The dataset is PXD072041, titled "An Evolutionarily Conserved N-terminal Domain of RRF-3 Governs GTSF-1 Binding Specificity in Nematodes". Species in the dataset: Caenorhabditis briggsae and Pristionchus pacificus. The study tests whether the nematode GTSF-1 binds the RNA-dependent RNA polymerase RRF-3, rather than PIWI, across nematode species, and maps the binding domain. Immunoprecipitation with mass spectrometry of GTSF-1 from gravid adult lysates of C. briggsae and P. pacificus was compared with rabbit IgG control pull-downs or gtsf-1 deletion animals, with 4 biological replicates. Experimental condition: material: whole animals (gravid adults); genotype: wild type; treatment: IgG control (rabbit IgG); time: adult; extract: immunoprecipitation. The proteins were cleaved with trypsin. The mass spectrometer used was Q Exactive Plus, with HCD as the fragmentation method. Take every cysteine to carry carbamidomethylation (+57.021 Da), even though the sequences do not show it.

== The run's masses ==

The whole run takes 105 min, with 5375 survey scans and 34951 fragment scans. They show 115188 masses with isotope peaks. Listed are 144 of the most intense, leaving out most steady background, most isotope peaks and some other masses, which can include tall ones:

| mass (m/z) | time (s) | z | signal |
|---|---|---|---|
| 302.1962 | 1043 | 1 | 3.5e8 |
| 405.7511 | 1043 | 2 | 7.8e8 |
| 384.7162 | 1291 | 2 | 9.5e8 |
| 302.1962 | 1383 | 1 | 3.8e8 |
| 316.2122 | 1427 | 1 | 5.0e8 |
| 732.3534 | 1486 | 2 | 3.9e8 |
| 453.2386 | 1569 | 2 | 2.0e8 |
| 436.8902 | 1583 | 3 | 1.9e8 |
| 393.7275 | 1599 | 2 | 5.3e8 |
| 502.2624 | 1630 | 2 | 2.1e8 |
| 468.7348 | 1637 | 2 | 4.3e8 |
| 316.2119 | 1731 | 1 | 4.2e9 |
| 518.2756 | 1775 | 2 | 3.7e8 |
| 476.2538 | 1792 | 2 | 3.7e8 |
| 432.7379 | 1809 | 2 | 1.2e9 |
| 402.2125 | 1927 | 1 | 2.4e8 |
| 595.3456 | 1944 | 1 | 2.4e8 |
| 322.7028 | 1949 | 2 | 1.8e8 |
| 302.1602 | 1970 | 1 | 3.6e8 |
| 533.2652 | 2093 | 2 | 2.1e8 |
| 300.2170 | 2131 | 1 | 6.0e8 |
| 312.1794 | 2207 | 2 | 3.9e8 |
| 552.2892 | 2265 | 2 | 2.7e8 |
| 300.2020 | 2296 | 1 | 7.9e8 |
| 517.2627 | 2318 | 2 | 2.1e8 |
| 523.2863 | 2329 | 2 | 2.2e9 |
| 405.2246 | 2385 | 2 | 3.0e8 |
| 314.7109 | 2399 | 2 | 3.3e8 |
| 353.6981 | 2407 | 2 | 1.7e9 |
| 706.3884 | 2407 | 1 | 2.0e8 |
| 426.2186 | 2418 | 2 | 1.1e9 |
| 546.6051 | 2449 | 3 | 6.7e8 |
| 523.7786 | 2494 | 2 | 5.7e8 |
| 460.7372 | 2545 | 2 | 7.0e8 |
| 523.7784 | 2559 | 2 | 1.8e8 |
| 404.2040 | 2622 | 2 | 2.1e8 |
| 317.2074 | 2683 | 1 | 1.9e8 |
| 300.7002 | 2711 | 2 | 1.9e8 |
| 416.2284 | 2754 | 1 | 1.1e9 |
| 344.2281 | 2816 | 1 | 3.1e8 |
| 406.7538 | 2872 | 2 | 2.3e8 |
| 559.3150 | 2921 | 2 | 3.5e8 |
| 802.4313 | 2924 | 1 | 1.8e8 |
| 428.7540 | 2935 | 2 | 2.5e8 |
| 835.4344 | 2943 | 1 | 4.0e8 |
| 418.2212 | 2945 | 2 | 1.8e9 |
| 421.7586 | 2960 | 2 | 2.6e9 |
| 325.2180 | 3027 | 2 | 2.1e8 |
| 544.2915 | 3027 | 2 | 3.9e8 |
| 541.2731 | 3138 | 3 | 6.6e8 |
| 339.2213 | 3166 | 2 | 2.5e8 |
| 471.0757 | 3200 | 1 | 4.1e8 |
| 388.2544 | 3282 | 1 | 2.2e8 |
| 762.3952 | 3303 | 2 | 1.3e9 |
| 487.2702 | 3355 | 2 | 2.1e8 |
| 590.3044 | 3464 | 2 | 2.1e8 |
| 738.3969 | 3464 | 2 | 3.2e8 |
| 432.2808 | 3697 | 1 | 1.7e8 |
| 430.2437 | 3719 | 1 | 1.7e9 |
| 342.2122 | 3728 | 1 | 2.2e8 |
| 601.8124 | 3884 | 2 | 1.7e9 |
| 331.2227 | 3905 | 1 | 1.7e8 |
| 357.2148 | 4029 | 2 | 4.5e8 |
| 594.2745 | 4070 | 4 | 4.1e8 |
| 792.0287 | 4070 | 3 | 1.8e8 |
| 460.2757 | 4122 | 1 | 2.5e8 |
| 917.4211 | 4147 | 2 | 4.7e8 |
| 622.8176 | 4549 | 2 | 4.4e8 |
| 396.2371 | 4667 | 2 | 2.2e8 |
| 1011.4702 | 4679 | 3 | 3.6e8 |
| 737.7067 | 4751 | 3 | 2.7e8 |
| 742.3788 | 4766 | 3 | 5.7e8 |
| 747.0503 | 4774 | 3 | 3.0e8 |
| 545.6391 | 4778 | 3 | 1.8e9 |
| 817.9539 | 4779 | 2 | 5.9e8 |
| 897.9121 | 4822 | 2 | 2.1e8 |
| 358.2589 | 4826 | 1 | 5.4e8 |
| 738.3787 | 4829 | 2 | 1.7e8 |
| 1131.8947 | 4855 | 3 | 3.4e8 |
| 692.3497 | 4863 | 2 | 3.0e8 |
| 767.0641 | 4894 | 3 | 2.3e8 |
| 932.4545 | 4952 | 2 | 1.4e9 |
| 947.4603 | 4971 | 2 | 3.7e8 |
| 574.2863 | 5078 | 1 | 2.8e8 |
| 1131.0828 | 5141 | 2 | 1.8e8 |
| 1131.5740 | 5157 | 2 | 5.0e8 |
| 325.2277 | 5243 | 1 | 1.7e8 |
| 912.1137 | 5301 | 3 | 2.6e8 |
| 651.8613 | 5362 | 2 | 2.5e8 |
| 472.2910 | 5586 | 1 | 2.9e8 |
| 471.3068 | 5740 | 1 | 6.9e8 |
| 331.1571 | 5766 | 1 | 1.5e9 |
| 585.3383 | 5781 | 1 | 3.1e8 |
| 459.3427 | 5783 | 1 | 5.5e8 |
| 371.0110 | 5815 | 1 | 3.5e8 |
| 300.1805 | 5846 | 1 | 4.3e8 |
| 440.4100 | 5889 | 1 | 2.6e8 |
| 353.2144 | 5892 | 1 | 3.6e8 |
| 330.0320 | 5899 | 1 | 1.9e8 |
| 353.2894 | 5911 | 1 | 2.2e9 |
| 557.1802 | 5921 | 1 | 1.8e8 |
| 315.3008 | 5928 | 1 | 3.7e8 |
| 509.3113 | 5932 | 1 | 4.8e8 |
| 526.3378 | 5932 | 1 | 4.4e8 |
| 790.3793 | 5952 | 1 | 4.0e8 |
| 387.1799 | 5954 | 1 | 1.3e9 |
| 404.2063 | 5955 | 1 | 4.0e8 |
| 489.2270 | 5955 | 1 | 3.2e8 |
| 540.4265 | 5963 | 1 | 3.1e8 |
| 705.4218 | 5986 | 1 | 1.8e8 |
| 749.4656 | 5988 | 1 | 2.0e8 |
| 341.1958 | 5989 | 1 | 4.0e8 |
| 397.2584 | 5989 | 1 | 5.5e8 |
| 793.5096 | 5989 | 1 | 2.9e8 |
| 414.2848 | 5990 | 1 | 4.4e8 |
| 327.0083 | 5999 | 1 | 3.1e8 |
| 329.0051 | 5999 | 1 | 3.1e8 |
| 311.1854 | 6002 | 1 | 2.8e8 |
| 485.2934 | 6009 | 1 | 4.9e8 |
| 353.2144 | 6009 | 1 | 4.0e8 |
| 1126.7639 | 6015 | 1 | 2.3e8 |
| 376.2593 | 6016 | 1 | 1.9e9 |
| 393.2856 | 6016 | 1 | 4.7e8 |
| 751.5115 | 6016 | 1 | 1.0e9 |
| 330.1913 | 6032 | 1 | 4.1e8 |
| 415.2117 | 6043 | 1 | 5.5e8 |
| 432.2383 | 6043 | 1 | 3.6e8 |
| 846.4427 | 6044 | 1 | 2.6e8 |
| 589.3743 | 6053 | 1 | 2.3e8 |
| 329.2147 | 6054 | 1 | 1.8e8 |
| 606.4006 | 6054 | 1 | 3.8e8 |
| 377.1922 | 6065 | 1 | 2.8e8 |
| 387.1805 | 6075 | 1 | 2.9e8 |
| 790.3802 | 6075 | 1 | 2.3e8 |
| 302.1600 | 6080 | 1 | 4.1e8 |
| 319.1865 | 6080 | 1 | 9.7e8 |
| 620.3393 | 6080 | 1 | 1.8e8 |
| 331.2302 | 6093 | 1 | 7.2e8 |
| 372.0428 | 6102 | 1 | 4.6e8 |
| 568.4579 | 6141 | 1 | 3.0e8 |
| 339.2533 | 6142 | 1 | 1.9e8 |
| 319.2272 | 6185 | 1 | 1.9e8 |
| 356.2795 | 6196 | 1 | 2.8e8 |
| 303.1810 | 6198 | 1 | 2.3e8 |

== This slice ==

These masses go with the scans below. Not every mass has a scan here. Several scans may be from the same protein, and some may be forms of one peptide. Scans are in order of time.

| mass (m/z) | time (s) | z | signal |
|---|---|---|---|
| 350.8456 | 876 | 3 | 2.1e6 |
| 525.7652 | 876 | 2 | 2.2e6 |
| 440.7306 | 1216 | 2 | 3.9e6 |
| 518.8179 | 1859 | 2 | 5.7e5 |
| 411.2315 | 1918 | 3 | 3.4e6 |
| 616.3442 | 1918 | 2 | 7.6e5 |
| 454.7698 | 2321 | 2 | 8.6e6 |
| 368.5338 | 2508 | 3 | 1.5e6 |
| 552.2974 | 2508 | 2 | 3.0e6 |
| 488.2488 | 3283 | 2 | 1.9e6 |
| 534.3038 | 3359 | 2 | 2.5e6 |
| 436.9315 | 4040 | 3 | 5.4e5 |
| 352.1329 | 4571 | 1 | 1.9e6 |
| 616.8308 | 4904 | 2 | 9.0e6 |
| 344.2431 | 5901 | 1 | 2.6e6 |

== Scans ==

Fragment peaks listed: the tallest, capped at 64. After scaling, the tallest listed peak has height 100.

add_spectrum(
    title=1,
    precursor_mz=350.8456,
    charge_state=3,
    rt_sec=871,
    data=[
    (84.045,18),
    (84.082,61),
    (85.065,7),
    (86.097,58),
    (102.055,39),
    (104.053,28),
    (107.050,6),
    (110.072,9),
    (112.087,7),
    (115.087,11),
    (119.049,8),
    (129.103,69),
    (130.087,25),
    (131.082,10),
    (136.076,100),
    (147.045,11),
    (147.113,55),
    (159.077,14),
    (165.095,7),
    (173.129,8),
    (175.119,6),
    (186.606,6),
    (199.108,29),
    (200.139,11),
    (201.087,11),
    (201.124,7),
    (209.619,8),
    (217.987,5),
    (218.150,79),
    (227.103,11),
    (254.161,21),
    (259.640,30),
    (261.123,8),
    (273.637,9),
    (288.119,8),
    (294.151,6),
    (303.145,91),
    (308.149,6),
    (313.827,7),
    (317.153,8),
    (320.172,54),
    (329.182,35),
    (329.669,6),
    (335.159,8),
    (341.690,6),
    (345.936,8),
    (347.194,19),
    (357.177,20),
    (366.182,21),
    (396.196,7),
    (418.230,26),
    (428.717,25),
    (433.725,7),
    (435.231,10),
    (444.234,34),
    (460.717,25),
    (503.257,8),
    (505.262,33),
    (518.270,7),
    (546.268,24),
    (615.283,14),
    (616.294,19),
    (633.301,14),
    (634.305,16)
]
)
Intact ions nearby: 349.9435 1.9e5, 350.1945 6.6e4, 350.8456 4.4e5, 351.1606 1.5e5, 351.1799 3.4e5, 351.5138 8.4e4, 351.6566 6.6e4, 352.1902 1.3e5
Possible sequences:
* YRPESAEAK 99%
Interpreted peaks:
147.113,y1
218.150,y2
347.194,y3
418.230,y4
209.619,y4++
505.262,y5
634.305,y6
366.182,y7++
444.234,y8++
320.172,b2
546.268,b4
273.637,b4++
633.301,b5
317.153,b5++
129.103,y1-H2O
130.087,y1-NH3
200.139,y2-H2O
201.124,y2-NH3
329.182,y3-H2O
165.095,y3-H2O++
616.294,y6-H2O
357.177,y7-H2O++
435.231,y8-H2O++
303.145,b2-NH3
615.283,b5-H2O
308.149,b5-H2O++
518.270,a4
131.082,internal SA-CO
159.077,internal SA
199.108,internal PE-CO
201.087,internal AE
227.103,internal PE
254.161,internal RP
288.119,internal ESA
84.045,imm E-H2O
84.082,imm K-NH3
102.055,imm E
112.087,imm R-NH3
136.076,imm Y

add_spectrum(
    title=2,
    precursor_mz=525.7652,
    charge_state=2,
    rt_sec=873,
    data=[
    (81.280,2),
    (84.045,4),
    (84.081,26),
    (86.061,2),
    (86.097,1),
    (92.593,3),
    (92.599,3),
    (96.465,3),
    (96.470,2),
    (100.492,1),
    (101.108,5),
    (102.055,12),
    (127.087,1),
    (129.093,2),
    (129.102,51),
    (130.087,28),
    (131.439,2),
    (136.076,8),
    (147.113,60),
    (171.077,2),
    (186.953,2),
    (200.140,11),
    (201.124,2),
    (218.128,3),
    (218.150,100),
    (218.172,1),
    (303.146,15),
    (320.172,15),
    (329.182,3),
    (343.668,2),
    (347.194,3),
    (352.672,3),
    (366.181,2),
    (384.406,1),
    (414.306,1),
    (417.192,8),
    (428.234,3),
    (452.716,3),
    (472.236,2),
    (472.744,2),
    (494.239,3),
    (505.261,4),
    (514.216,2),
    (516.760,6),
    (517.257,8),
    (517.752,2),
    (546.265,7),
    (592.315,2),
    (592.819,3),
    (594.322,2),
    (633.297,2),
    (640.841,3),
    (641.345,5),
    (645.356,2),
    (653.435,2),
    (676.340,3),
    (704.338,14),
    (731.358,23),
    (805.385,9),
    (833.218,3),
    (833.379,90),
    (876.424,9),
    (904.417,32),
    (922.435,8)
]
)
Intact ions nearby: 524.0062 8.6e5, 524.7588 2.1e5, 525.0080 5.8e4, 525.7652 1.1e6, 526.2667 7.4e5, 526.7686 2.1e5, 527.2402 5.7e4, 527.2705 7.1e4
Same neutral mass as scan 1, at another charge and at about the same time. The peaks in common include that scan's b2, b4, b5, y1, y2, y3, y5 and y7++.
Possible sequences:
* YRPESAEAK 99%
Interpreted peaks:
147.113,y1
218.150,y2
347.194,y3
505.261,y5
731.358,y7
366.181,y7++
320.172,b2
546.265,b4
633.297,b5
704.338,b6
352.672,b6++
833.379,b7
417.192,b7++
904.417,b8
452.716,b8++
129.102,y1-H2O
130.087,y1-NH3
200.140,y2-H2O
201.124,y2-NH3
329.182,y3-H2O
303.146,b2-NH3
343.668,b6-H2O++
676.340,a6
805.385,a7
876.424,a8
516.760,parent-H2O++
517.257,parent-NH3++
514.216,internal PESAE
84.045,imm E-H2O
84.081,imm K-NH3
101.108,imm K
102.055,imm E
136.076,imm Y

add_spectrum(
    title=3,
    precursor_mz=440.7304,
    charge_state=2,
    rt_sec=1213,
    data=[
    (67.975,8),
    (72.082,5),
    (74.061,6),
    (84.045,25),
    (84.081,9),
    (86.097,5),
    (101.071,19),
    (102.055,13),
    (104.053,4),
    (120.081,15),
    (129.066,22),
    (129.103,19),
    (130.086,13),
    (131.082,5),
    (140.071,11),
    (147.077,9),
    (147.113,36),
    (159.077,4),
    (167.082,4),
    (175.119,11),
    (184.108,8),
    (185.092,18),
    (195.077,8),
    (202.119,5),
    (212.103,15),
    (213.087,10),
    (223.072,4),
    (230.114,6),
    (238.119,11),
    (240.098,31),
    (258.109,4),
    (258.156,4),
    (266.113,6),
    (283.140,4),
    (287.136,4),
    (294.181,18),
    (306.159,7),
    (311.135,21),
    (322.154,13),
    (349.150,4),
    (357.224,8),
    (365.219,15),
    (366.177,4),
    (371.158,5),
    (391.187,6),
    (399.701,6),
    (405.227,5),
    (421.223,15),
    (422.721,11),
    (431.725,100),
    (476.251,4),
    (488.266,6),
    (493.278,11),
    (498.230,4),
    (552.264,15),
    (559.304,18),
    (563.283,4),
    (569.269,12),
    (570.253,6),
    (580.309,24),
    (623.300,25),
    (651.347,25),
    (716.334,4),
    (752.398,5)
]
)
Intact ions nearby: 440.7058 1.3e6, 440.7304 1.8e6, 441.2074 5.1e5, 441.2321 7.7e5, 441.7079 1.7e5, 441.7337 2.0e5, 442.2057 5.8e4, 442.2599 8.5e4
Possible sequences:
* QTASQAFK 99%
Interpreted peaks:
147.113,y1
294.181,y2
365.219,y3
493.278,y4
580.309,y5
651.347,y6
752.398,y7
230.114,b2
129.103,y1-H2O
130.086,y1-NH3
476.251,y4-NH3
563.283,y5-NH3
212.103,b2-H2O
213.087,b2-NH3
283.140,b3-H2O
371.158,b4-NH3
498.230,b5-H2O
569.269,b6-H2O
570.253,b6-NH3
716.334,b7-H2O
101.071,a1
202.119,a2
431.725,parent-H2O++
131.082,internal AS-CO
159.077,internal AS
287.136,internal ASQ
74.061,imm T
84.045,imm Q-NH3
84.081,imm K-NH3
120.081,imm F

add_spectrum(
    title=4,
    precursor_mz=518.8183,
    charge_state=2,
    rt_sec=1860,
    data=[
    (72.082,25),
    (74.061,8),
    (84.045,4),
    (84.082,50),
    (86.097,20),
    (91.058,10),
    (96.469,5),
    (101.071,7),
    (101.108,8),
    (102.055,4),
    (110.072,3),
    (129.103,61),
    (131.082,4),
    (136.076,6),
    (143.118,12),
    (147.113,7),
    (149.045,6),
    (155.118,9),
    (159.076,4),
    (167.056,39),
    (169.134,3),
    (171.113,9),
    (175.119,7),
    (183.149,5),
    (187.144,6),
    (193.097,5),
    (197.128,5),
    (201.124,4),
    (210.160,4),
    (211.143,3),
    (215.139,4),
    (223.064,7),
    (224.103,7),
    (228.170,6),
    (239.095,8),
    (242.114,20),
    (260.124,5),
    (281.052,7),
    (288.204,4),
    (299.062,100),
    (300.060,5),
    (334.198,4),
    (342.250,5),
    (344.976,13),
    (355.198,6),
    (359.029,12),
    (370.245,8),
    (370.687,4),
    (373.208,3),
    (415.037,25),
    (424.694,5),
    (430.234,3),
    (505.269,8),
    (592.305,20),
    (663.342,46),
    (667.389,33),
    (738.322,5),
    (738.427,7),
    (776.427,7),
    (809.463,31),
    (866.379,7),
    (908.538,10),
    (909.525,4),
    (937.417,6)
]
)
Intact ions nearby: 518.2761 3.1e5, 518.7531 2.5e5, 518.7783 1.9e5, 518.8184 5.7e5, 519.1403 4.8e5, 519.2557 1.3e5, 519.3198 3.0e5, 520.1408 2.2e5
Possible sequences:
* KVAAPPANLR 99%
Interpreted peaks:
175.119,y1
288.204,y2
667.389,y6
334.198,y6++
738.427,y7
809.463,y8
908.538,y9
228.170,b2
370.245,b4
210.160,b2-H2O
211.143,b2-NH3
101.108,a1
342.250,a4
72.082,imm V
84.082,imm K-NH3
86.097,imm L/I

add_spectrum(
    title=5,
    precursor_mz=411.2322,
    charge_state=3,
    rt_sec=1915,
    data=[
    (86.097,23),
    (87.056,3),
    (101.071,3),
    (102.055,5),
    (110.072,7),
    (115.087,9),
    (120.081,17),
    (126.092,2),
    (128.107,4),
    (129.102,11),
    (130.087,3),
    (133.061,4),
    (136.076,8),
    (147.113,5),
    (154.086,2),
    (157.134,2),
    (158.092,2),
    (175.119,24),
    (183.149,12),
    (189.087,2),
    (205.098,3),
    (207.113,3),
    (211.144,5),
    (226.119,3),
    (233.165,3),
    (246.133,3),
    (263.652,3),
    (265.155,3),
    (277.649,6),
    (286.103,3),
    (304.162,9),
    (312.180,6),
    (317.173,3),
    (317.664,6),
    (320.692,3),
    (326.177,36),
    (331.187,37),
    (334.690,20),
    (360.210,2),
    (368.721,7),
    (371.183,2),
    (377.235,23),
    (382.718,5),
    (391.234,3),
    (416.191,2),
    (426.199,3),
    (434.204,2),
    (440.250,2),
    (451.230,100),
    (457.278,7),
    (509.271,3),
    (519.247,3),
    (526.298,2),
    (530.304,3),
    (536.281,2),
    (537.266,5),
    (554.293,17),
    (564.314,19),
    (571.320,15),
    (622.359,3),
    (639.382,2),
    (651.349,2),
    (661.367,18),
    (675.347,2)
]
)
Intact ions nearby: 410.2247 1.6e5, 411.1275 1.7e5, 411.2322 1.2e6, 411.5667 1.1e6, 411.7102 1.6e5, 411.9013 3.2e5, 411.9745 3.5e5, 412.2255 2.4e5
Possible sequences:
* KKAENPLFER 99%
Interpreted peaks:
175.119,y1
304.162,y2
451.230,y3
226.119,y3++
564.314,y4
661.367,y5
331.187,y5++
129.102,b2++
457.278,b4
571.320,b5
334.690,b6++
391.234,b7++
158.092,y1-NH3
434.204,y3-NH3
440.250,b4-NH3
554.293,b5-NH3
277.649,b5-NH3++
651.349,b6-NH3
326.177,b6-NH3++
382.718,b7-NH3++
183.149,internal PL-CO
211.144,internal PL
86.097,imm L/I
87.056,imm N
102.055,imm E
120.081,imm F

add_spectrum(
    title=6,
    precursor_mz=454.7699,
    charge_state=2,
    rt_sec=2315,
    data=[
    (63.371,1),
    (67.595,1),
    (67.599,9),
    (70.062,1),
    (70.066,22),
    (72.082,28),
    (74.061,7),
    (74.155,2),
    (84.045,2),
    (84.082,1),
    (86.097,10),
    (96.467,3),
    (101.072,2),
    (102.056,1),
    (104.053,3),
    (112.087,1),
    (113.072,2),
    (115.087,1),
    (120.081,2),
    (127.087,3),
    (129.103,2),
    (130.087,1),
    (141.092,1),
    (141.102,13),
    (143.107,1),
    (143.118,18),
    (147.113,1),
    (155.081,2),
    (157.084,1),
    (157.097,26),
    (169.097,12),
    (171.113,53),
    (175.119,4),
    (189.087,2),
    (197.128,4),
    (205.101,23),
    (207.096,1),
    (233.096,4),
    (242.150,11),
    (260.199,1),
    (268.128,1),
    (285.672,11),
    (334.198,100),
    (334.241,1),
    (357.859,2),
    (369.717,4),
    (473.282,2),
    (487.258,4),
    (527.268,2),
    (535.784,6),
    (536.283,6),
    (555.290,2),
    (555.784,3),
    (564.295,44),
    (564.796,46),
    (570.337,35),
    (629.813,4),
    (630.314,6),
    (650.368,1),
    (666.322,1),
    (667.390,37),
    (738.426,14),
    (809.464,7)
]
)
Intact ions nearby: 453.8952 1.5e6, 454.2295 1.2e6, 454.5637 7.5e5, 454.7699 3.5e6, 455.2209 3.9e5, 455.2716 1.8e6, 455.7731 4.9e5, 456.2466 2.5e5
Against scan 4, the neutral mass is about 128.10 Da lighter. The peaks in common include that scan's y1, y6, y6++, y7 and y8. Moved by the same mass: that scan's b4 to 242.150 (b3 here).
Possible sequences:
* VAAPPANLR 99%
Interpreted peaks:
175.119,y1
473.282,y4
570.337,y5
285.672,y5++
667.390,y6
334.198,y6++
738.426,y7
369.717,y7++
809.464,y8
171.113,b2
242.150,b3
650.368,y6-NH3
143.118,a2
141.102,internal AP-CO
169.097,internal AP
70.066,imm P
72.082,imm V
86.097,imm L/I
112.087,imm R-NH3

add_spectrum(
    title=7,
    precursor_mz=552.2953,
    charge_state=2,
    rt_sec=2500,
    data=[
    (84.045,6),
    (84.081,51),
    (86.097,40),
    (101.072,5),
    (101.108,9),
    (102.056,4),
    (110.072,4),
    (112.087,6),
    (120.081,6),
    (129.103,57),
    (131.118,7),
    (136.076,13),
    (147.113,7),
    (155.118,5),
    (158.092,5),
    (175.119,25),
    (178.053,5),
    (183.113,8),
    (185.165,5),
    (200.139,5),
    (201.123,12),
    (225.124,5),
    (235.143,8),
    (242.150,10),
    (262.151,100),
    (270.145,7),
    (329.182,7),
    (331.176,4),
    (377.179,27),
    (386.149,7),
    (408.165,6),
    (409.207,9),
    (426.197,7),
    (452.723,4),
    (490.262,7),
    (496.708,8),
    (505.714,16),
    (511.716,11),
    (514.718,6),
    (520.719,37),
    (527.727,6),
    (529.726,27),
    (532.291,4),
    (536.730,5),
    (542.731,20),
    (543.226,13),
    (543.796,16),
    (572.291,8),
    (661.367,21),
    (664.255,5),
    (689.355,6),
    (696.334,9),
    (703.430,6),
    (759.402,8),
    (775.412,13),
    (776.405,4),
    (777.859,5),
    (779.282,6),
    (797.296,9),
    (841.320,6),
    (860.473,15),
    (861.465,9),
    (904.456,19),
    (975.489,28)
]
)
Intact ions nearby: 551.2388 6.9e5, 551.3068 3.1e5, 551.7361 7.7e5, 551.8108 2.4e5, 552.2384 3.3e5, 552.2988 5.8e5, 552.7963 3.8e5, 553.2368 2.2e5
Compared with scan 5, this peptide measures about 128.10 Da lighter. Recurring here: that scan's y1 and y5. Shifted by that mass: scan 5's b4 to 329.182 (b3 here).
Possible sequences:
* KAENPLFER 98%
Interpreted peaks:
175.119,y1
661.367,y5
775.412,y6
904.456,y7
975.489,y8
200.139,b2
329.182,b3
158.092,y1-NH3
183.113,b2-NH3
426.197,b4-NH3
101.108,a1
84.045,imm E-H2O
84.081,imm K-NH3
86.097,imm L/I
102.056,imm E
112.087,imm R-NH3
120.081,imm F

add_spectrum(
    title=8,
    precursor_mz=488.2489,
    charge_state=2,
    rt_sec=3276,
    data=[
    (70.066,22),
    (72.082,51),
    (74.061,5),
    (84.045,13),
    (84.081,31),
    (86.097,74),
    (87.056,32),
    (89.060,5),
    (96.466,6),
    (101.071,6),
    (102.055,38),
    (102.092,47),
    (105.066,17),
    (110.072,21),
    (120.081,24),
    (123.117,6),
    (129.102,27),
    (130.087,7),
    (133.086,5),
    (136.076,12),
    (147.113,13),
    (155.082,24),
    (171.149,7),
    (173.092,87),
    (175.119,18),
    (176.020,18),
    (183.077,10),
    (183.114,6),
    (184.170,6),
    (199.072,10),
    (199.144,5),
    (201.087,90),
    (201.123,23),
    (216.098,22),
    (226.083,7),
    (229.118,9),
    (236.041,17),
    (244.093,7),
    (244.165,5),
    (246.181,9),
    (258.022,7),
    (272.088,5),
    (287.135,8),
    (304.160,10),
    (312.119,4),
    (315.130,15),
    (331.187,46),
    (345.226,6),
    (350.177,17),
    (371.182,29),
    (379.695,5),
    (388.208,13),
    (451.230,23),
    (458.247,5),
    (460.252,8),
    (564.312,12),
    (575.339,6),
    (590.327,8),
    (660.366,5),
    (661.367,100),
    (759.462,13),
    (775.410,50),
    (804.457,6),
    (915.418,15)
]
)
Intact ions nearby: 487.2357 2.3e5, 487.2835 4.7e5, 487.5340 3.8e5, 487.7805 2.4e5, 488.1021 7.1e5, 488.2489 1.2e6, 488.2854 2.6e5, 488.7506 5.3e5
Against scan 7, the neutral mass is about 128.09 Da lighter. Recurring here: scan 7's y1, y5 and y6. Shifted by that mass: scan 7's b3 to 201.087 (b2 here).
Possible sequences:
* AENPLFER 99%
Interpreted peaks:
175.119,y1
304.160,y2
451.230,y3
564.312,y4
661.367,y5
331.187,y5++
775.410,y6
388.208,y6++
201.087,b2
315.130,b3
379.695,y6-NH3++
183.077,b2-H2O
173.092,a2
287.135,a3
216.098,internal EN-CO
226.083,internal EN-H2O
244.093,internal EN
70.066,imm P
84.045,imm E-H2O
86.097,imm L/I
87.056,imm N
102.055,imm E
120.081,imm F

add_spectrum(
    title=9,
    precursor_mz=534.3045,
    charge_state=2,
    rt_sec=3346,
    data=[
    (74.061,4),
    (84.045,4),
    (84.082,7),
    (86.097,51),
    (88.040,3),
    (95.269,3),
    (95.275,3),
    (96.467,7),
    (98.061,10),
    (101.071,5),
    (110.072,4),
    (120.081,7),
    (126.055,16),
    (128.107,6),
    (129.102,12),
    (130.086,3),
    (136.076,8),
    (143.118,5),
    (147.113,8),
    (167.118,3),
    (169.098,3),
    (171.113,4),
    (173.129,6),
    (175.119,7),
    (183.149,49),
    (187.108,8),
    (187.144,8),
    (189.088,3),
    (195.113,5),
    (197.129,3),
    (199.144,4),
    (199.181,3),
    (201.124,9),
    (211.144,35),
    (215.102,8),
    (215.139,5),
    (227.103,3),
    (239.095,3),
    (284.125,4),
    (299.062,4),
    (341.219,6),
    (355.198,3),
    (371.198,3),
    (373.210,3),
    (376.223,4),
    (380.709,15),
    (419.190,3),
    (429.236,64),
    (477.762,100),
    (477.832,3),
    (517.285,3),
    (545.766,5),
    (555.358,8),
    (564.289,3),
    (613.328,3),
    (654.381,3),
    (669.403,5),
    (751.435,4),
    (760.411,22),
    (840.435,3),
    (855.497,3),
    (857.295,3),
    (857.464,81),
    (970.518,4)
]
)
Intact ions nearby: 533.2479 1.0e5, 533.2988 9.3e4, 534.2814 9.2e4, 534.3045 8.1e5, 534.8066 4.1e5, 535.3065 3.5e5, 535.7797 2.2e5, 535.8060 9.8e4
Possible sequences:
* IPPPVNQFR 75%
Interpreted peaks:
175.119,y1
564.289,y4
760.411,y6
380.709,y6++
857.464,y7
429.236,y7++
477.762,y8++
211.144,b2
840.435,y7-NH3
183.149,a2
167.118,internal PP-CO
195.113,internal PP
197.129,internal PV
84.045,imm Q-NH3
86.097,imm L/I
101.071,imm Q
120.081,imm F

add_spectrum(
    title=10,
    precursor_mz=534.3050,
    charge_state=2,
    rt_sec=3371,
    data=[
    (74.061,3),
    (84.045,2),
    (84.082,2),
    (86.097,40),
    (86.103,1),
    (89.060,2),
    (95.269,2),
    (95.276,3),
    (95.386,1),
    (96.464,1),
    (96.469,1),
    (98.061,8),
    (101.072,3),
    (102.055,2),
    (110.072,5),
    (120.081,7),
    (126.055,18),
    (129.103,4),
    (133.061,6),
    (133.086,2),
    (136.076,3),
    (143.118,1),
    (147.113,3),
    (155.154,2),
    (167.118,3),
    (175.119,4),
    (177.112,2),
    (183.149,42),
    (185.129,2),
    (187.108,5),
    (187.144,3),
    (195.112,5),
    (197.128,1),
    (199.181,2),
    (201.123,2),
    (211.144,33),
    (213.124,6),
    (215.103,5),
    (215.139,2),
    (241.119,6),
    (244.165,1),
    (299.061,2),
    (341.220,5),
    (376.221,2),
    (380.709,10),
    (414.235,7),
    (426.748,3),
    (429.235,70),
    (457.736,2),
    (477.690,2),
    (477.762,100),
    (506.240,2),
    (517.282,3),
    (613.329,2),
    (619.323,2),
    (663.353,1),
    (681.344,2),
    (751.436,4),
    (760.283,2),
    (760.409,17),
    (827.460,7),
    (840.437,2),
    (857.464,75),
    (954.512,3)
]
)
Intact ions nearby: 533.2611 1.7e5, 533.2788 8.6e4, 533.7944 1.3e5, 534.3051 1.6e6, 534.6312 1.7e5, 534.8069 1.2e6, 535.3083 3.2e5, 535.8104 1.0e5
Possible sequences:
* IPPPVNQFR 80%
Interpreted peaks:
175.119,y1
663.353,y5
760.409,y6
380.709,y6++
857.464,y7
429.235,y7++
954.512,y8
477.762,y8++
211.144,b2
840.437,y7-NH3
183.149,a2
167.118,internal PP-CO
195.112,internal PP
197.128,internal PV
84.045,imm Q-NH3
86.097,imm L/I
101.072,imm Q
120.081,imm F

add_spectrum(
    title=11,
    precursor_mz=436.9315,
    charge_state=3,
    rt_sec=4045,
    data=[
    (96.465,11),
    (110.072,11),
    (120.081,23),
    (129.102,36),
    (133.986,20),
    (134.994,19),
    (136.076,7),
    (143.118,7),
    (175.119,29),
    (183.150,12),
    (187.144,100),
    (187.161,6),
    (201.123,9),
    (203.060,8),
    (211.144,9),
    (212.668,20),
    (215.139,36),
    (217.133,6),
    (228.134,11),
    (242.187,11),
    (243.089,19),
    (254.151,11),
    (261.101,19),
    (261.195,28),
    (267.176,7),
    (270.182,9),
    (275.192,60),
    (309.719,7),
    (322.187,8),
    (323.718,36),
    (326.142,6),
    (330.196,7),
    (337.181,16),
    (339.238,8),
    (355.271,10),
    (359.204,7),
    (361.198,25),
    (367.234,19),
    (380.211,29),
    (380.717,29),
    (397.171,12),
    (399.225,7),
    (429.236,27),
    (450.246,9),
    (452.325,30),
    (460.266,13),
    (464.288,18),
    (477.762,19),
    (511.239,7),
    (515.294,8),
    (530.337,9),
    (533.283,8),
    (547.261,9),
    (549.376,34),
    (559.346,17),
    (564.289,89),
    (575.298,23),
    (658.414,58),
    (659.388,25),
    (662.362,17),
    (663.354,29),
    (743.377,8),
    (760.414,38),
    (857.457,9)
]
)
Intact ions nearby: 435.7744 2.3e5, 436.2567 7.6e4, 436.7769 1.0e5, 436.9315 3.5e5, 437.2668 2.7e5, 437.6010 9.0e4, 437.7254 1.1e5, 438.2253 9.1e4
Possible sequences:
* LKIPPPVNQFR 99%
Interpreted peaks:
175.119,y1
322.187,y2
450.246,y3
564.289,y4
663.354,y5
760.414,y6
857.457,y7
429.236,y7++
477.762,y8++
242.187,b2
355.271,b3
452.325,b4
549.376,b5
275.192,b5++
323.718,b6++
547.261,y4-NH3
743.377,y6-NH3
339.238,internal KIP
120.081,imm F

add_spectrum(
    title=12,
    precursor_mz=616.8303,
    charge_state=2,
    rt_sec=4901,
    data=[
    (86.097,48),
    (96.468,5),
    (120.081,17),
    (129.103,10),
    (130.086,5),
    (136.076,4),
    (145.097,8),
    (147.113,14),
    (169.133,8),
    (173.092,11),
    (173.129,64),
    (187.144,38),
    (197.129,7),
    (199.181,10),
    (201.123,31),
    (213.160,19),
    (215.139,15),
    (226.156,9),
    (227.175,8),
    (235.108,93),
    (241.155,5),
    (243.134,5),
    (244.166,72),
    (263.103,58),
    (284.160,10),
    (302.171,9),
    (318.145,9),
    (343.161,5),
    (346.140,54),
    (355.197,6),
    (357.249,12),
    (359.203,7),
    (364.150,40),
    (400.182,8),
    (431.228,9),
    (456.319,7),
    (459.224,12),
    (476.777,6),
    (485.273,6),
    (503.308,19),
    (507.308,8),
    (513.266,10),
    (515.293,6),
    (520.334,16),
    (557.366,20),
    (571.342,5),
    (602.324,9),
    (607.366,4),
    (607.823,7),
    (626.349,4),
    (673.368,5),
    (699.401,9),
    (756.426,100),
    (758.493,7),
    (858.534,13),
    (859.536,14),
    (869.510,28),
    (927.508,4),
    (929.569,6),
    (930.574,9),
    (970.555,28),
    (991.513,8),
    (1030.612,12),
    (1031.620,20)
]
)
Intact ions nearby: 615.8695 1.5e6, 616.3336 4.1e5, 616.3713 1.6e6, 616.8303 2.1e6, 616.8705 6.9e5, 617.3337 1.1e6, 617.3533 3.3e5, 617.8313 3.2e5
Possible sequences:
* DFTIGQDVLPK 99%
Interpreted peaks:
147.113,y1
244.166,y2
357.249,y3
456.319,y4
571.342,y5
699.401,y6
756.426,y7
869.510,y8
970.555,y9
263.103,b2
364.150,b3
129.103,y1-H2O
130.086,y1-NH3
226.156,y2-H2O
476.777,y9-H2O++
346.140,b3-H2O
459.224,b4-H2O
235.108,a2
607.823,parent-H2O++
187.144,internal TI-CO
197.129,internal TI-H2O
213.160,internal VL
215.139,internal TI
343.161,internal QDV
400.182,internal GQDV
86.097,imm L/I
120.081,imm F

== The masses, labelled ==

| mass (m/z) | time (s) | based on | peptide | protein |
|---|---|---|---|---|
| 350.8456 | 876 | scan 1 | YRPESAEAK | 60S ribosomal protein L7a (A0A454XY42) |
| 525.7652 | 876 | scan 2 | YRPESAEAK | 60S ribosomal protein L7a (A0A454XY42) |
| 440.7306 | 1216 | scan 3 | QTASQAFK | 60S ribosomal protein L7a (A0A454XY42) |
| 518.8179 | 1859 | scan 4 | KVAAPPANLR | 60S ribosomal protein L7a (A0A454XY42) |
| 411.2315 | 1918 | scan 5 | KKAENPLFER | 60S ribosomal protein L7a (A0A454XY42) |
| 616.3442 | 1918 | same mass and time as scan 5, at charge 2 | KKAENPLFER | 60S ribosomal protein L7a (A0A454XY42) |
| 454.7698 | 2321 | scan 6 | VAAPPANLR | 60S ribosomal protein L7a (A0A454XY42) |
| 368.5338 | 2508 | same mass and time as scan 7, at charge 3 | KAENPLFER | 60S ribosomal protein L7a (A0A454XY42) |
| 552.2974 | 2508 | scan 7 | KAENPLFER | 60S ribosomal protein L7a (A0A454XY42) |
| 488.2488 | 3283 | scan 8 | AENPLFER | 60S ribosomal protein L7a (A0A454XY42) |
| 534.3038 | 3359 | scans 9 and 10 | IPPPVNQFR (uncertain) | 60S ribosomal protein L7a (A0A454XY42), if the peptide is right |
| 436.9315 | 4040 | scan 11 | LKIPPPVNQFR | 60S ribosomal protein L7a (A0A454XY42) |
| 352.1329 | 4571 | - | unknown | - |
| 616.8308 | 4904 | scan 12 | DFTIGQDVLPK | 60S ribosomal protein L7a (A0A454XY42) |
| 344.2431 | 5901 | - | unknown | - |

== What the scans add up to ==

- Scans 1, 2, 3, 4, 5, 6, 7, 8, 11 and 12: 9 peptides of 60S ribosomal protein L7a (WBGene00273419, A0A454XY42, Pristionchus pacificus). These scans cover residues 36-45, 51-60, 64-74, 100-110, 116-123 and 128-136 of its 290 residues. Scans 9 and 10 may belong here too.